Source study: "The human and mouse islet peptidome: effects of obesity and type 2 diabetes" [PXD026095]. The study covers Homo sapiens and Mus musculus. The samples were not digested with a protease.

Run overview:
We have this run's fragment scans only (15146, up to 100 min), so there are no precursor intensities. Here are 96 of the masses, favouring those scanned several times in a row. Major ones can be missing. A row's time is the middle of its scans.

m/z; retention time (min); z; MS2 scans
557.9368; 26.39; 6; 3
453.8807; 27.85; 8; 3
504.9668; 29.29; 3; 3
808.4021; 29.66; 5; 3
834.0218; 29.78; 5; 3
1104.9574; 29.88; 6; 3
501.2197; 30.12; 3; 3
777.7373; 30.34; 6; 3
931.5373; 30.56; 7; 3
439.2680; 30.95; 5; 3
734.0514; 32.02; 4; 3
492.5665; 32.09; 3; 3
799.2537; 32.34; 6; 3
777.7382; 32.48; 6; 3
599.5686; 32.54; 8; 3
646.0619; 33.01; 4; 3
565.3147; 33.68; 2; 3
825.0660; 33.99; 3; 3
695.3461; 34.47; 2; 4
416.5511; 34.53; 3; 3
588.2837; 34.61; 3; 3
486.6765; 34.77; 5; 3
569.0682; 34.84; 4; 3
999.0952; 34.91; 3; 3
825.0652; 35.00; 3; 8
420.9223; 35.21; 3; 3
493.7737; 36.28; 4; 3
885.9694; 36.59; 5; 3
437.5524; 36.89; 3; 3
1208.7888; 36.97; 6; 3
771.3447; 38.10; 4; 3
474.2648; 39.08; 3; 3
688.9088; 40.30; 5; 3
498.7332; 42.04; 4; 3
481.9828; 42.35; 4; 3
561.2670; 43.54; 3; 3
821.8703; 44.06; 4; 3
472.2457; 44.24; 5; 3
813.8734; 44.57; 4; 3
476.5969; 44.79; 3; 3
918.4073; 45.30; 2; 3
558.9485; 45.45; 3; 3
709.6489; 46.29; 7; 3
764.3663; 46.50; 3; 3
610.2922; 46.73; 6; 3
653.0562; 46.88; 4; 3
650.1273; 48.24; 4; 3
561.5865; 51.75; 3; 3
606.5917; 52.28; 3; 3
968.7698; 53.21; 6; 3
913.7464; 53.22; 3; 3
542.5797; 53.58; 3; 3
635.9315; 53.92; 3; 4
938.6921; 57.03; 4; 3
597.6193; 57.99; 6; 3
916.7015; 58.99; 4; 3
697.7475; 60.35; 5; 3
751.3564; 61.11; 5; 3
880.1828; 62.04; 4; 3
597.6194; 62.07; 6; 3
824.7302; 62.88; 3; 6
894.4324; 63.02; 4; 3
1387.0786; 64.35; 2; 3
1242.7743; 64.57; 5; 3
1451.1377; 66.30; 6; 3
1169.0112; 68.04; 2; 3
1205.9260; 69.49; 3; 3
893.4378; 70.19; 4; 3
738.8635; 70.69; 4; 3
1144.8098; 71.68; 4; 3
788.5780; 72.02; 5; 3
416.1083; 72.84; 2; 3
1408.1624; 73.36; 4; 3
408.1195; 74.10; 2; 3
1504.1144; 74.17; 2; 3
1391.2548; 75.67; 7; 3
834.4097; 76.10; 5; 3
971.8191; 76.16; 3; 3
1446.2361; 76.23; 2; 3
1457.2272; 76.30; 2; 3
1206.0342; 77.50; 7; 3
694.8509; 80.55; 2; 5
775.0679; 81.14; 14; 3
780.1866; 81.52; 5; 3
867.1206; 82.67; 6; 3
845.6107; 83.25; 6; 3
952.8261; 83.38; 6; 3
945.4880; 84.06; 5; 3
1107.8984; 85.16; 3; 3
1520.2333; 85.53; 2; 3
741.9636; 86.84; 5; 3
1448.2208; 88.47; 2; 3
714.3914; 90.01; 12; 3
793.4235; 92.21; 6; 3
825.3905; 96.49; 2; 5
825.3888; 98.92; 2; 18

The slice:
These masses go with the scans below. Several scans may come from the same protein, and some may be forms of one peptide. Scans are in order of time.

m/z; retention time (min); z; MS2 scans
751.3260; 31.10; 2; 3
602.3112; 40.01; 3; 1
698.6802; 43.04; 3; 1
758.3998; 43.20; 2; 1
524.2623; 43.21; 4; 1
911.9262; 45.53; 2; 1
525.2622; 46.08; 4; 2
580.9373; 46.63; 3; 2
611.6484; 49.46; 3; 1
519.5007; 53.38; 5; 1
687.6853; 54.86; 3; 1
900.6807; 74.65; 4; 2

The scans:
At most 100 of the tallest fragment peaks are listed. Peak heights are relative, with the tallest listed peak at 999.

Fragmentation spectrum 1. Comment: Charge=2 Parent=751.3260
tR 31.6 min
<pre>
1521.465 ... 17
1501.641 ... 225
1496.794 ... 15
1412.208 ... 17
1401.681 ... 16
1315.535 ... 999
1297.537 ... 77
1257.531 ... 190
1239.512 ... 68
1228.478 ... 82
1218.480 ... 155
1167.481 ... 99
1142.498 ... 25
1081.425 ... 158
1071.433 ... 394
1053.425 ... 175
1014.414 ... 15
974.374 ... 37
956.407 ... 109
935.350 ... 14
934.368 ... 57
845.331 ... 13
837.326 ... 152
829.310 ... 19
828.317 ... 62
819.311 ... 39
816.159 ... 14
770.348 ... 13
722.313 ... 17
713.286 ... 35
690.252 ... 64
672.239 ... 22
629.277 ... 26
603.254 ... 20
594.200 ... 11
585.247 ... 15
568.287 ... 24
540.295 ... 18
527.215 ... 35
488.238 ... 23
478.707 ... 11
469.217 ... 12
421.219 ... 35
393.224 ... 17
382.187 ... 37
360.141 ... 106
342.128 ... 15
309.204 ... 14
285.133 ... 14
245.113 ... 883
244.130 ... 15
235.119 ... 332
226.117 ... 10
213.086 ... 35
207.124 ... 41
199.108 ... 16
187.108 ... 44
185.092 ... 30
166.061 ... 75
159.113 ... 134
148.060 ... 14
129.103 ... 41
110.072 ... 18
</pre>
Assignment: SVPHFSDEDKDPE (confidence 99%)
From: Neuroendocrine protein 7B2 (SCG5, P05408, Homo sapiens)
Ions assigned:
| m/z | ion |
|---|---|
| 110.072 | immonium H |
| 148.060 | y1 |
| 159.113 | a2 |
| 185.092 | internal DP-28 |
| 187.108 | b2 |
| 207.124 | internal PH-28 |
| 213.086 | internal DP |
| 235.119 | internal PH |
| 244.130 | internal DK |
| 245.113 | y2 |
| 285.133 | internal HF |
| 342.128 | y3-18 |
| 360.141 | y3 |
| 382.187 | internal PHF |
| 393.224 | a4 |
| 421.219 | b4 |
| 469.217 | internal PHFS |
| 488.238 | y4 |
| 540.295 | a5 |
| 568.287 | b5 |
| 585.247 | y5-18 |
| 603.254 | y5 |
| 629.277 | b11^2 |
| 713.286 | internal PHFSDE |
| 770.348 | b7 |
| 829.310 | y7-18 |
| 934.368 | y8 |
| 1014.414 | b9 |
| 1081.425 | y9 |
| 1142.498 | b10 |
| 1218.480 | y10 |
| 1239.512 | b11-18 |
| 1257.531 | b11 |
| 1297.537 | y11-18 |
| 1315.535 | y11 |
| 1501.641 | precursor |

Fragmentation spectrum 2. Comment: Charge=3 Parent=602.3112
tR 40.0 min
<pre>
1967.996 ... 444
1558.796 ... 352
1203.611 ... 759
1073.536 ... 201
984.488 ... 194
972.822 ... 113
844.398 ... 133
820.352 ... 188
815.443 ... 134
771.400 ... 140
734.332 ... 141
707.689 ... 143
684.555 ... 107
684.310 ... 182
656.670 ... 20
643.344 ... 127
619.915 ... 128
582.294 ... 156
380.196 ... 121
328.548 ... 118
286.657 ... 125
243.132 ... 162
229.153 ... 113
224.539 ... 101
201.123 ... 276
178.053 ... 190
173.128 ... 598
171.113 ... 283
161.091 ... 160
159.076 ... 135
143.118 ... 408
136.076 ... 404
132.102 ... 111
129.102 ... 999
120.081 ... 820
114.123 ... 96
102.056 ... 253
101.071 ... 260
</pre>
Assignment: unassigned

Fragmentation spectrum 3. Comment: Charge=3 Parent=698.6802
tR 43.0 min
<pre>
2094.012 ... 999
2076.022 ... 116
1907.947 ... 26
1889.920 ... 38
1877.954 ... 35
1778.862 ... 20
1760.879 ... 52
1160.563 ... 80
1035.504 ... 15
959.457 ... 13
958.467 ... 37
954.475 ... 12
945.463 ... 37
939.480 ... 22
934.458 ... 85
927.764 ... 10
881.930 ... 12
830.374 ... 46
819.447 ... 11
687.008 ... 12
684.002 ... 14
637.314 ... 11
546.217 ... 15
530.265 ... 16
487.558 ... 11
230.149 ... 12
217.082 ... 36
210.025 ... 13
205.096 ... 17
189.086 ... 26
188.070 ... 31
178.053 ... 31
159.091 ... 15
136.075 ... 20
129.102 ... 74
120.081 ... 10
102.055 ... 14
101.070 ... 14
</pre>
Assignment: SEVIRAYDTTKQRPDEW (confidence 99%)
From: Phospholipid-transporting ATPase IA (ATP8A1, Q9Y2Q0, Homo sapiens)
Ions assigned:
| m/z | ion |
|---|---|
| 101.070 | immonium Q |
| 102.055 | immonium E |
| 136.075 | immonium Y |
| 159.091 | immonium W |
| 189.086 | a2 |
| 205.096 | y1 |
| 217.082 | b2 |
| 530.265 | y8^2 |
| 546.217 | y4 |
| 819.447 | b7 |
| 830.374 | y6 |
| 934.458 | b8 |
| 939.480 | y15^2 |
| 945.463 | b16^2 |
| 958.467 | y7 |
| 1035.504 | b9 |
| 1160.563 | y9 |
| 1760.879 | b15 |
| 1778.862 | y14 |
| 1877.954 | y15 |
| 1889.920 | b16 |
| 2094.012 | precursor |

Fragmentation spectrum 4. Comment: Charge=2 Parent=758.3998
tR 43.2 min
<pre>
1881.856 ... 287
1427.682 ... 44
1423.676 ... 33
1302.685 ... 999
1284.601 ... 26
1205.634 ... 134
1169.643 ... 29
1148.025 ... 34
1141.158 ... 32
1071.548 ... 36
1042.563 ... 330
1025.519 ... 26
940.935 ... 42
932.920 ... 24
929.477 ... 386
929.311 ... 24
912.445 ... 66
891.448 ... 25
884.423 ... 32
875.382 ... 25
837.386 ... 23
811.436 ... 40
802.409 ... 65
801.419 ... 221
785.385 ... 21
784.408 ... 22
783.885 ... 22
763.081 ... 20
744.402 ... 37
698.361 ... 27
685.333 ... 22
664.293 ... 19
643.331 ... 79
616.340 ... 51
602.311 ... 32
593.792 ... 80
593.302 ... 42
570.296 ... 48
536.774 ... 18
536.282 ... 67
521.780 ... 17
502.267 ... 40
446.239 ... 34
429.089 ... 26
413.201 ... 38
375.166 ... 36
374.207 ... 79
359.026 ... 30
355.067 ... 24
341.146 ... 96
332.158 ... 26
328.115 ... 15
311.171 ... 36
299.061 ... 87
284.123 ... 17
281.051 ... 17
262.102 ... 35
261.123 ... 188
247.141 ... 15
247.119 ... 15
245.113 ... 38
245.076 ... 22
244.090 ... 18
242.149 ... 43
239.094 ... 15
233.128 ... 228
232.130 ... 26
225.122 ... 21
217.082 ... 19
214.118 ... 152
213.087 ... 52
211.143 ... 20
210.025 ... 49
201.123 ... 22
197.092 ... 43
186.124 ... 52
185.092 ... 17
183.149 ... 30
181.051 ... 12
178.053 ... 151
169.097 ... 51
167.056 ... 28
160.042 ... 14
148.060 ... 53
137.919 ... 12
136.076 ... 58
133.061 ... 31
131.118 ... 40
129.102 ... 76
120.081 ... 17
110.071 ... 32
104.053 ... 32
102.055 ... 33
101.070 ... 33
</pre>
Assignment: VNPYLQGQRLDNV (confidence 99%)
From: Neuroendocrine protein 7B2 (SCG5, P05408, Homo sapiens)
Ions assigned:
| m/z | ion |
|---|---|
| 101.070 | immonium Q |
| 136.076 | immonium Y |
| 186.124 | a2 |
| 197.092 | b2-17 |
| 214.118 | b2 |
| 232.130 | y2 |
| 233.128 | internal PY-28 |
| 242.149 | internal LQ |
| 261.123 | internal PY |
| 311.171 | b3 |
| 374.207 | internal PYL |
| 375.166 | internal NPY |
| 502.267 | internal PYLQ |
| 521.780 | y9^2 |
| 570.296 | b5-17 |
| 616.340 | y5 |
| 643.331 | y11-17^2 |
| 698.361 | b6-17 |
| 744.402 | y6 |
| 801.419 | y7 |
| 912.445 | y8-17 |
| 929.477 | y8 |
| 1042.563 | y9 |
| 1169.643 | b10 |
| 1205.634 | y10 |
| 1302.685 | y11 |

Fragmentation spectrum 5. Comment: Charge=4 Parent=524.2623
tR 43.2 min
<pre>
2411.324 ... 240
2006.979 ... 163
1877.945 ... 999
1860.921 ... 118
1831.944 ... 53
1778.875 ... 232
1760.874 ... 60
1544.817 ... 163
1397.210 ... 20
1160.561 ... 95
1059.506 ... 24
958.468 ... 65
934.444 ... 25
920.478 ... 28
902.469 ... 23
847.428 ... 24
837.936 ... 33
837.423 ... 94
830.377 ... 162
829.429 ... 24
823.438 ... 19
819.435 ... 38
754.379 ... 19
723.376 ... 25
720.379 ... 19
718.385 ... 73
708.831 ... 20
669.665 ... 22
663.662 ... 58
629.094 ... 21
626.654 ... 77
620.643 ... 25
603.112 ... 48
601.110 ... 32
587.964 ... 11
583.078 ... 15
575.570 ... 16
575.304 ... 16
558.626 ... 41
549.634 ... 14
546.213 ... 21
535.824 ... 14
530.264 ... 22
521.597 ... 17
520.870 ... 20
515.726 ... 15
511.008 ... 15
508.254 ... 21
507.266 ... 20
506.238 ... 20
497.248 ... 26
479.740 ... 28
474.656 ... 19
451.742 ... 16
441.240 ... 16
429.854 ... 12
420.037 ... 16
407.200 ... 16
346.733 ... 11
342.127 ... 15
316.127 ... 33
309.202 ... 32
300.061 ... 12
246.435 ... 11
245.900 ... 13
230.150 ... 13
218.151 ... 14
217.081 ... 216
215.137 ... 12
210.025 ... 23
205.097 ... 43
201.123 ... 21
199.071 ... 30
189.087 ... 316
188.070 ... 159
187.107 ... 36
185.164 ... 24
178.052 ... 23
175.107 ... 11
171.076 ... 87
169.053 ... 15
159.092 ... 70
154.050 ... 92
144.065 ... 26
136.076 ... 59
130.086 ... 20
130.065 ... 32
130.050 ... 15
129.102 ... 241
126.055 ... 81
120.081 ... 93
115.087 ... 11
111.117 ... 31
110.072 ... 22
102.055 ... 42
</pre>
Same neutral mass as scan 3, at another charge and at about the same time. The peaks in common include scan 3's y1, y4, y6, y7, y8^2, y9, y14 and y15.
Assignment: SEVIRAYDTTKQRPDEW (confidence 99%)
From: Phospholipid-transporting ATPase IA (ATP8A1, Q9Y2Q0, Homo sapiens)
Ions assigned:
| m/z | ion |
|---|---|
| 102.055 | immonium E |
| 136.076 | immonium Y |
| 159.092 | immonium W |
| 189.087 | a2 |
| 199.071 | b2-18 |
| 205.097 | y1 |
| 217.081 | b2 |
| 230.150 | internal TK |
| 316.127 | y2-18 |
| 342.127 | internal PDE |
| 479.740 | y7^2 |
| 497.248 | internal QRPD |
| 530.264 | y8^2 |
| 546.213 | y4 |
| 626.654 | y15^3 |
| 669.665 | y16^3 |
| 819.435 | b7 |
| 823.438 | b14^2 |
| 830.377 | y6 |
| 958.468 | y7 |
| 1059.506 | y8 |
| 1160.561 | y9 |
| 1760.874 | b15 |
| 1778.875 | y14 |
| 1860.921 | y15-17 |
| 1877.945 | y15 |
| 2006.979 | y16 |

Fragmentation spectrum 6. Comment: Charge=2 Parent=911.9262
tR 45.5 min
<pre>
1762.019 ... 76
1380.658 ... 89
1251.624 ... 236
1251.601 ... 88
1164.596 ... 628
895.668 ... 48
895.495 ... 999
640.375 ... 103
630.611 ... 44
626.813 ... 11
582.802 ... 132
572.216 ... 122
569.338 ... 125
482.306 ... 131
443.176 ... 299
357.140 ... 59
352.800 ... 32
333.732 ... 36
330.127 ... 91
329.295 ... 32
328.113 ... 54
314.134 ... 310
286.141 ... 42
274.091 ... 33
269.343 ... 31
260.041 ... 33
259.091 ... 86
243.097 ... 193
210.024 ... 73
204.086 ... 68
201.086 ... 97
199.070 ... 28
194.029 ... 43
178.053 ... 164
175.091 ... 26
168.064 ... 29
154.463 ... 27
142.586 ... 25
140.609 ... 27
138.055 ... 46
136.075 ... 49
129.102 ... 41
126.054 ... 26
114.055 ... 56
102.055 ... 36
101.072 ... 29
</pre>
Assignment: [Acetyl]-AEAEESPGDPGTASPRPL (confidence 99%)
From: Protein YIPF6 (YIPF6, Q96EC8, Homo sapiens)
Ions assigned:
| m/z | ion |
|---|---|
| 102.055 | immonium E |
| 114.055 | b1 |
| 201.086 | internal EA |
| 243.097 | b2 |
| 259.091 | internal EE |
| 286.141 | a3 |
| 314.134 | b3 |
| 330.127 | internal EAE |
| 357.140 | internal SPGD |
| 443.176 | b4 |
| 482.306 | y4 |
| 569.338 | y5 |
| 572.216 | b5 |
| 582.802 | y12^2 |
| 640.375 | y6 |
| 895.495 | y9 |
| 1164.596 | y12 |
| 1251.624 | y13 |
| 1380.658 | y14 |

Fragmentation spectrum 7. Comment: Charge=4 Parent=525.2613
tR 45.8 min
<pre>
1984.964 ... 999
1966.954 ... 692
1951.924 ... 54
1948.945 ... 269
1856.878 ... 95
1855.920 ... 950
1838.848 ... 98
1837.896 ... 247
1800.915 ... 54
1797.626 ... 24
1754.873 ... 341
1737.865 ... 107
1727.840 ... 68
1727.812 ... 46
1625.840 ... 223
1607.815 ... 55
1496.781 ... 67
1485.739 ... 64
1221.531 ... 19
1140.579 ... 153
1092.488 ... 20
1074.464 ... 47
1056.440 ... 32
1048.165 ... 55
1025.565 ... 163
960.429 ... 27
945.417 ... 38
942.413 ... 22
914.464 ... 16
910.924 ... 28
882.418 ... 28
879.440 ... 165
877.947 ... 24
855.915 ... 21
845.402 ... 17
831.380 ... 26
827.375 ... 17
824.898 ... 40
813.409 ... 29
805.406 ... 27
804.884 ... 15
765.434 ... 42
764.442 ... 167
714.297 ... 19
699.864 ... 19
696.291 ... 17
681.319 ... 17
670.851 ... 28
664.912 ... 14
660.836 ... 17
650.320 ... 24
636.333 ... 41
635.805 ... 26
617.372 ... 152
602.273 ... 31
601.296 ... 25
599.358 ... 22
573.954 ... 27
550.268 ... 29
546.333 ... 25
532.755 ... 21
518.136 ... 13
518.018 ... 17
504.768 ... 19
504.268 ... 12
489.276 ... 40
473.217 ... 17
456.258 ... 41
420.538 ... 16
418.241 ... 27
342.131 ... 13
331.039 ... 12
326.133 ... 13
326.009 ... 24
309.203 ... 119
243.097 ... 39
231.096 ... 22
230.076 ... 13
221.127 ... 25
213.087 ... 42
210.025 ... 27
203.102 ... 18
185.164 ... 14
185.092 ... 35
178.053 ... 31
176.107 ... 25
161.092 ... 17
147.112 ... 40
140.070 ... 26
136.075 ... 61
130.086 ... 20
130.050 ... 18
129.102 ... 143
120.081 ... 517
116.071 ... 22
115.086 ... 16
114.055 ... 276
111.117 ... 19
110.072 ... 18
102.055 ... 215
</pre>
Assignment: [Acetyl]-AETEERSLDNFFAKRDK (confidence 99%)
From: Protein CDV3 homolog (CDV3, Q9UKY7, Homo sapiens)
Ions assigned:
| m/z | ion |
|---|---|
| 102.055 | immonium E |
| 114.055 | b1 |
| 120.081 | immonium F |
| 129.102 | y1-18 |
| 130.086 | y1-17 |
| 147.112 | y1 |
| 203.102 | internal ET-28 |
| 213.087 | internal ET-18 |
| 230.076 | internal DN |
| 231.096 | internal ET |
| 243.097 | b2 |
| 326.133 | b3-18 |
| 418.241 | y3 |
| 456.258 | y7^2 |
| 504.268 | y8-18^2 |
| 504.768 | y8-17^2 |
| 546.333 | y4 |
| 599.358 | y5-18 |
| 617.372 | y5 |
| 670.851 | y11^2 |
| 764.442 | y6 |
| 813.409 | y13^2 |
| 877.947 | y14^2 |
| 1025.565 | y8 |
| 1056.440 | b9-17 |
| 1140.579 | y9 |
| 1496.781 | y12 |
| 1607.815 | y13-18 |
| 1625.840 | y13 |
| 1737.865 | y14-17 |
| 1754.873 | y14 |
| 1837.896 | y15-18 |
| 1855.920 | y15 |
| 1951.924 | b16 |
| 1966.954 | y16-18 |
| 1984.964 | y16 |

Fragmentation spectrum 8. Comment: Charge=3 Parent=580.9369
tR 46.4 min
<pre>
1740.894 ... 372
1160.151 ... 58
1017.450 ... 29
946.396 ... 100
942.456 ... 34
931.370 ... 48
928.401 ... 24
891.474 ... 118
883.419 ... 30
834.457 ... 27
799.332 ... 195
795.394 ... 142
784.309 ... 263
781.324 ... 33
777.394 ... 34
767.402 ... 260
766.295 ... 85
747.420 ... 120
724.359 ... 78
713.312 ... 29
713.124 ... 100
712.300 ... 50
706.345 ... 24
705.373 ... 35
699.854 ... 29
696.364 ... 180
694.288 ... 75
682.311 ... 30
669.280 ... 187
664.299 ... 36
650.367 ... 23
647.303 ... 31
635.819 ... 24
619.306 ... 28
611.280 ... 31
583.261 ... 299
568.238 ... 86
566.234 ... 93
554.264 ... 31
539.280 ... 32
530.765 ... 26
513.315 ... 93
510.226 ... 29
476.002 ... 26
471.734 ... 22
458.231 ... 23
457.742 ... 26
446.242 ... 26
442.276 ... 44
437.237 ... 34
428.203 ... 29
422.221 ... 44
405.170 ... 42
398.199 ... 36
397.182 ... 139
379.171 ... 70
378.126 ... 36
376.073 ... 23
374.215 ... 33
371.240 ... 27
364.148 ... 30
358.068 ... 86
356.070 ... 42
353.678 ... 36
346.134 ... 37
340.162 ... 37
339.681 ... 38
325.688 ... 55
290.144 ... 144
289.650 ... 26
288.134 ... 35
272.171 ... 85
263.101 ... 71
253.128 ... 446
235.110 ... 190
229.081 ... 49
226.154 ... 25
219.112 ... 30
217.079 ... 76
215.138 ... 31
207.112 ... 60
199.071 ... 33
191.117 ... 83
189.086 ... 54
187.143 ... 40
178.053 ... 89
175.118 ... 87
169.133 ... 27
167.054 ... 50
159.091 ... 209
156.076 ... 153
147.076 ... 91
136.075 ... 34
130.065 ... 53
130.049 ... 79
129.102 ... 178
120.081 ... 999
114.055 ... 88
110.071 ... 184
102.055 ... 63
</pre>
Assignment: HKEDTLAFSEWGSPH (confidence 99%)
From: Pancreatic polypeptide prohormone (PPY, P01298, Homo sapiens)
Ions assigned:
| m/z | ion |
|---|---|
| 102.055 | immonium E |
| 110.071 | immonium H |
| 120.081 | immonium F |
| 156.076 | y1 |
| 159.091 | immonium W |
| 187.143 | internal TL-28 |
| 189.086 | internal DT-28 |
| 191.117 | internal AF-28 |
| 199.071 | internal DT-18 |
| 215.138 | internal TL |
| 217.079 | internal DT |
| 219.112 | internal AF |
| 253.128 | y2 |
| 340.162 | y3 |
| 353.678 | b6-18^2 |
| 364.148 | internal FSE |
| 379.171 | y4-18 |
| 397.182 | y4 |
| 398.199 | b7^2 |
| 471.734 | b8^2 |
| 510.226 | b4 |
| 583.261 | y5 |
| 611.280 | b5 |
| 664.299 | b11-17^2 |
| 694.288 | y6-18 |
| 696.364 | a6 |
| 706.345 | b6-18 |
| 712.300 | y6 |
| 724.359 | b6 |
| 767.402 | a7 |
| 777.394 | b7-18 |
| 781.324 | y7-18 |
| 795.394 | b7 |
| 799.332 | y7 |
| 928.401 | y8-18 |
| 942.456 | b8 |
| 946.396 | y8 |
| 1017.450 | y9 |

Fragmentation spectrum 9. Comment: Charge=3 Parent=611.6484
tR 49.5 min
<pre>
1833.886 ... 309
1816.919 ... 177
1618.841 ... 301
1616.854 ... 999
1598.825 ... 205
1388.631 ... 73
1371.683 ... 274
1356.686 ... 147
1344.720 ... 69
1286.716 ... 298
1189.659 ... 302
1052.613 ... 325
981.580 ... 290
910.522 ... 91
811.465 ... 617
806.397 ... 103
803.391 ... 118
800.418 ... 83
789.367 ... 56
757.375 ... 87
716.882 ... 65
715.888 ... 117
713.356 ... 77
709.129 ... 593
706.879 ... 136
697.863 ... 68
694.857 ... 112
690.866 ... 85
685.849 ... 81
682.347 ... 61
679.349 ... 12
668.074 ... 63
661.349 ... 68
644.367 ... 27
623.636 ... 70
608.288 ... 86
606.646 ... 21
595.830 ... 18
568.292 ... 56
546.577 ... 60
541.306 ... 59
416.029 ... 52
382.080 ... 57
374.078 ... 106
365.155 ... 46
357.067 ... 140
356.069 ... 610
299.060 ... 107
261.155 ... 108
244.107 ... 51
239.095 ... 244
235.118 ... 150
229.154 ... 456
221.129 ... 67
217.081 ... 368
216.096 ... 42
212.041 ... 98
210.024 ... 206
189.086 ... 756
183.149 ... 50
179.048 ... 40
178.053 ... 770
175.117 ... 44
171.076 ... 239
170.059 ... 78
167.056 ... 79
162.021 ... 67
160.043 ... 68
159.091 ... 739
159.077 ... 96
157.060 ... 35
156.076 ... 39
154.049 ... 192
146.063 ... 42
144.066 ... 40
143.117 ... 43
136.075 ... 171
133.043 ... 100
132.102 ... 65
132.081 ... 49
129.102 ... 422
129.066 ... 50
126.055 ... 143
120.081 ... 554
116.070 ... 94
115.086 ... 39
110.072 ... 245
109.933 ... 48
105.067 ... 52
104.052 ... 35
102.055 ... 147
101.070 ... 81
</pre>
Assignment: SEWGSPHAAVPRELSPL (confidence 99%)
From: Pancreatic polypeptide prohormone (PPY, P01298, Homo sapiens)
Ions assigned:
| m/z | ion |
|---|---|
| 102.055 | immonium E |
| 110.072 | immonium H |
| 132.102 | y1 |
| 159.091 | immonium W |
| 189.086 | a2 |
| 217.081 | b2 |
| 229.154 | y2 |
| 706.879 | y14-18^2 |
| 715.888 | y14^2 |
| 800.418 | y15-17^2 |
| 811.465 | y7 |
| 910.522 | y8 |
| 981.580 | y9 |
| 1052.613 | y10 |
| 1189.659 | y11 |
| 1286.716 | y12 |
| 1598.825 | y15-18 |
| 1616.854 | y15 |

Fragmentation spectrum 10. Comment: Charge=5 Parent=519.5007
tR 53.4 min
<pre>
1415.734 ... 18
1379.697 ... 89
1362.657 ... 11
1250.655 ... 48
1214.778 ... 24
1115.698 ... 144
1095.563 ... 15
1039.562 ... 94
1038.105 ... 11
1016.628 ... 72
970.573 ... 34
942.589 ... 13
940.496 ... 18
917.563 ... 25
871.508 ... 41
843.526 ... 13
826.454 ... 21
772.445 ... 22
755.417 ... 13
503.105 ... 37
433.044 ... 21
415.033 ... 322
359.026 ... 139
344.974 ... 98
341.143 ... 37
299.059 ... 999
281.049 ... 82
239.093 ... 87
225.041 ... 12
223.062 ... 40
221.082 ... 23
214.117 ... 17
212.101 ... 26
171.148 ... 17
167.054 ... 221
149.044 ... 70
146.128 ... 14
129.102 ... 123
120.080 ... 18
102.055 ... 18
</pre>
Assignment: GGVASGFKHVVPNEVVVQRLFQVK-[Amidated] (confidence 90%)
From: Gelsolin (GSN, P06396, Homo sapiens)
Ions assigned:
| m/z | ion |
|---|---|
| 102.055 | immonium E |
| 120.080 | immonium F |
| 129.102 | y1-17 |
| 146.128 | y1 |
| 214.117 | b3 |
| 341.143 | internal PNE |
| 917.563 | y7 |
| 940.496 | b10 |
| 1016.628 | y8 |
| 1039.562 | b11 |
| 1115.698 | y9 |
| 1250.655 | b13 |
| 1379.697 | b14 |

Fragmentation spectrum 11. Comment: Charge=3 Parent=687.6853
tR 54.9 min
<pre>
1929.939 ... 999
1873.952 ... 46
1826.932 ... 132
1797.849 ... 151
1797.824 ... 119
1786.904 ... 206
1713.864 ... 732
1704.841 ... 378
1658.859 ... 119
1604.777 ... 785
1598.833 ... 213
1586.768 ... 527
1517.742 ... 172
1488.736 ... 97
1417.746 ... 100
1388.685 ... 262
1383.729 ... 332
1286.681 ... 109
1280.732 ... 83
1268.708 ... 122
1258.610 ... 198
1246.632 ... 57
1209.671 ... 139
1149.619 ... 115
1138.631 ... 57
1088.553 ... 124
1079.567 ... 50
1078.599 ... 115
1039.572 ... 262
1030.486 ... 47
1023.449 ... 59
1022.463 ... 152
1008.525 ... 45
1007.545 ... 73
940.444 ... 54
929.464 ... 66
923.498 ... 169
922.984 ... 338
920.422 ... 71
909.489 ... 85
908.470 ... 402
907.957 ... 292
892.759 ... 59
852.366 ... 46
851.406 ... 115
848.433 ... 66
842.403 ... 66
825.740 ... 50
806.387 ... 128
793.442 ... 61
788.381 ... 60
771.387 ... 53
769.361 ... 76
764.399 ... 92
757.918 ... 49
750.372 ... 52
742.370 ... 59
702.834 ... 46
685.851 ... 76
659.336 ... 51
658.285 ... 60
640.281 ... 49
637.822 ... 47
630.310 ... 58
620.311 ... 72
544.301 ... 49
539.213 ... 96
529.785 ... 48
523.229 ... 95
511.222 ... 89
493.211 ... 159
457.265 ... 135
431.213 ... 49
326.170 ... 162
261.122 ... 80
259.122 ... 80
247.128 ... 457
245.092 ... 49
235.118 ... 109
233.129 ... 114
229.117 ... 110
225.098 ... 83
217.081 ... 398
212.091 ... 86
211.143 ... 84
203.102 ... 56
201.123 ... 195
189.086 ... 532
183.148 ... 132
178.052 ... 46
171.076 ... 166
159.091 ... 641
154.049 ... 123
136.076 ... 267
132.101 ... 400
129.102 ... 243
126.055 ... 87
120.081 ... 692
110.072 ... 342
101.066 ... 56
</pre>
Relative to scan 9, the neutral mass is about 228.11 Da heavier. Recurring here: that scan's b2 and y1. Moved by the same mass: scan 9's y2 to 457.265 (y4 here), y7 to 1039.572 (y9 here), y8 to 1138.631 (y10 here), y9 to 1209.671 (y11 here).
Assignment: SEWGSPHAAVPRELSPLDL (confidence 99%)
From: Pancreatic polypeptide prohormone (PPY, P01298, Homo sapiens)
Ions assigned:
| m/z | ion |
|---|---|
| 110.072 | immonium H |
| 132.101 | y1 |
| 159.091 | immonium W |
| 183.148 | internal PL-28 |
| 189.086 | a2 |
| 201.123 | internal LS |
| 211.143 | internal PL |
| 217.081 | b2 |
| 229.117 | y2-18 |
| 235.118 | internal PH |
| 247.128 | y2 |
| 326.170 | internal PLD |
| 457.265 | y4 |
| 544.301 | y5 |
| 702.834 | b13^2 |
| 750.372 | b14-18^2 |
| 757.918 | y14^2 |
| 842.403 | b16-18^2 |
| 852.366 | b8 |
| 907.957 | b17^2 |
| 922.984 | y17^2 |
| 1022.463 | b10 |
| 1039.572 | y9 |
| 1138.631 | y10 |
| 1209.671 | y11 |
| 1517.742 | b14 |
| 1586.768 | b15-18 |
| 1604.777 | b15 |
| 1826.932 | y17-18 |
| 1929.939 | b18 |

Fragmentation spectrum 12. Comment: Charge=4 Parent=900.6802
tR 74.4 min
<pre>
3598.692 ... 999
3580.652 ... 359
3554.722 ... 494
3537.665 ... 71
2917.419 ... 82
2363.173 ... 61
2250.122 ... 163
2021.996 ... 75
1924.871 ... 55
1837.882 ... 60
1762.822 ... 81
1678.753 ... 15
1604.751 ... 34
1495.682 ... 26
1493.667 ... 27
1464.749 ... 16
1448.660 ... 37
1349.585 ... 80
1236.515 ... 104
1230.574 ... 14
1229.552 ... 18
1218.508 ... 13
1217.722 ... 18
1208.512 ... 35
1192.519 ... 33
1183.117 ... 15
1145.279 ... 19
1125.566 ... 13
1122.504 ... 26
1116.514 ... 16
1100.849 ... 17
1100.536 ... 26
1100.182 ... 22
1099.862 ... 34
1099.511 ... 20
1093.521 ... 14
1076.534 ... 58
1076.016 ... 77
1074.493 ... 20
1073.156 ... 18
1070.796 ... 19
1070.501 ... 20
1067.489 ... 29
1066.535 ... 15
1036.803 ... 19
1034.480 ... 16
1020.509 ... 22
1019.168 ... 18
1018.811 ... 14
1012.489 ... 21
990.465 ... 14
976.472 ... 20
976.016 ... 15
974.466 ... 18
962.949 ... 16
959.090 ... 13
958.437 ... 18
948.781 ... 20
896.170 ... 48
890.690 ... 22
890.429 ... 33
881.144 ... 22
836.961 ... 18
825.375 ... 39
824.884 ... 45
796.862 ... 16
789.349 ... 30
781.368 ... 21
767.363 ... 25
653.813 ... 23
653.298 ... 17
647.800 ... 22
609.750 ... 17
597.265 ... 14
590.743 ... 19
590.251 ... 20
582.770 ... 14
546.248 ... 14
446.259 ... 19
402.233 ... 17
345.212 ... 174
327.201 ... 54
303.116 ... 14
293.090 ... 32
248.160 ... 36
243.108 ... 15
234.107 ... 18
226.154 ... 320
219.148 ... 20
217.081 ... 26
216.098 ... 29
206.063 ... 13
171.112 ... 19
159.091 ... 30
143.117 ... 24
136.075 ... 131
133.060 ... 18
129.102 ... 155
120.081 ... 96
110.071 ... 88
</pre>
Assignment: unknown

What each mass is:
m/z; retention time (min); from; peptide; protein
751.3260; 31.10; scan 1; SVPHFSDEDKDPE; SCG5
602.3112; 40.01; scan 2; no label; -
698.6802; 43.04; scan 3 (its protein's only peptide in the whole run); SEVIRAYDTTKQRPDEW; ATP8A1 (rests on one peptide)
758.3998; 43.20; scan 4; VNPYLQGQRLDNV; SCG5
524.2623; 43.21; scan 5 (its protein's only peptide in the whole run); SEVIRAYDTTKQRPDEW; ATP8A1 (rests on one peptide)
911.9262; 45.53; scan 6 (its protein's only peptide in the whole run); [Acetyl]-AEAEESPGDPGTASPRPL; YIPF6 (rests on one peptide)
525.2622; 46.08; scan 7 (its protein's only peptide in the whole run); [Acetyl]-AETEERSLDNFFAKRDK; CDV3 (rests on one peptide)
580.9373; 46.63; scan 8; HKEDTLAFSEWGSPH; PPY
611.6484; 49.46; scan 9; SEWGSPHAAVPRELSPL; PPY
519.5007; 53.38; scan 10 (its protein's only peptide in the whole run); GGVASGFKHVVPNEVVVQRLFQVK-[Amidated]; GSN (rests on one peptide)
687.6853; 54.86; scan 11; SEWGSPHAAVPRELSPLDL; PPY
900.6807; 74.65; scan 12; no label; -

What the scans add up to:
- Scans 1 and 4: 2 peptides of Neuroendocrine protein 7B2 (SCG5, P05408, Homo sapiens). These scans cover residues 183-195 and 200-212 of its 212 residues.
- Scans 8, 9 and 11: 3 peptides of Pancreatic polypeptide prohormone (PPY, P01298, Homo sapiens). These scans cover residues 69-95 of its 95 residues.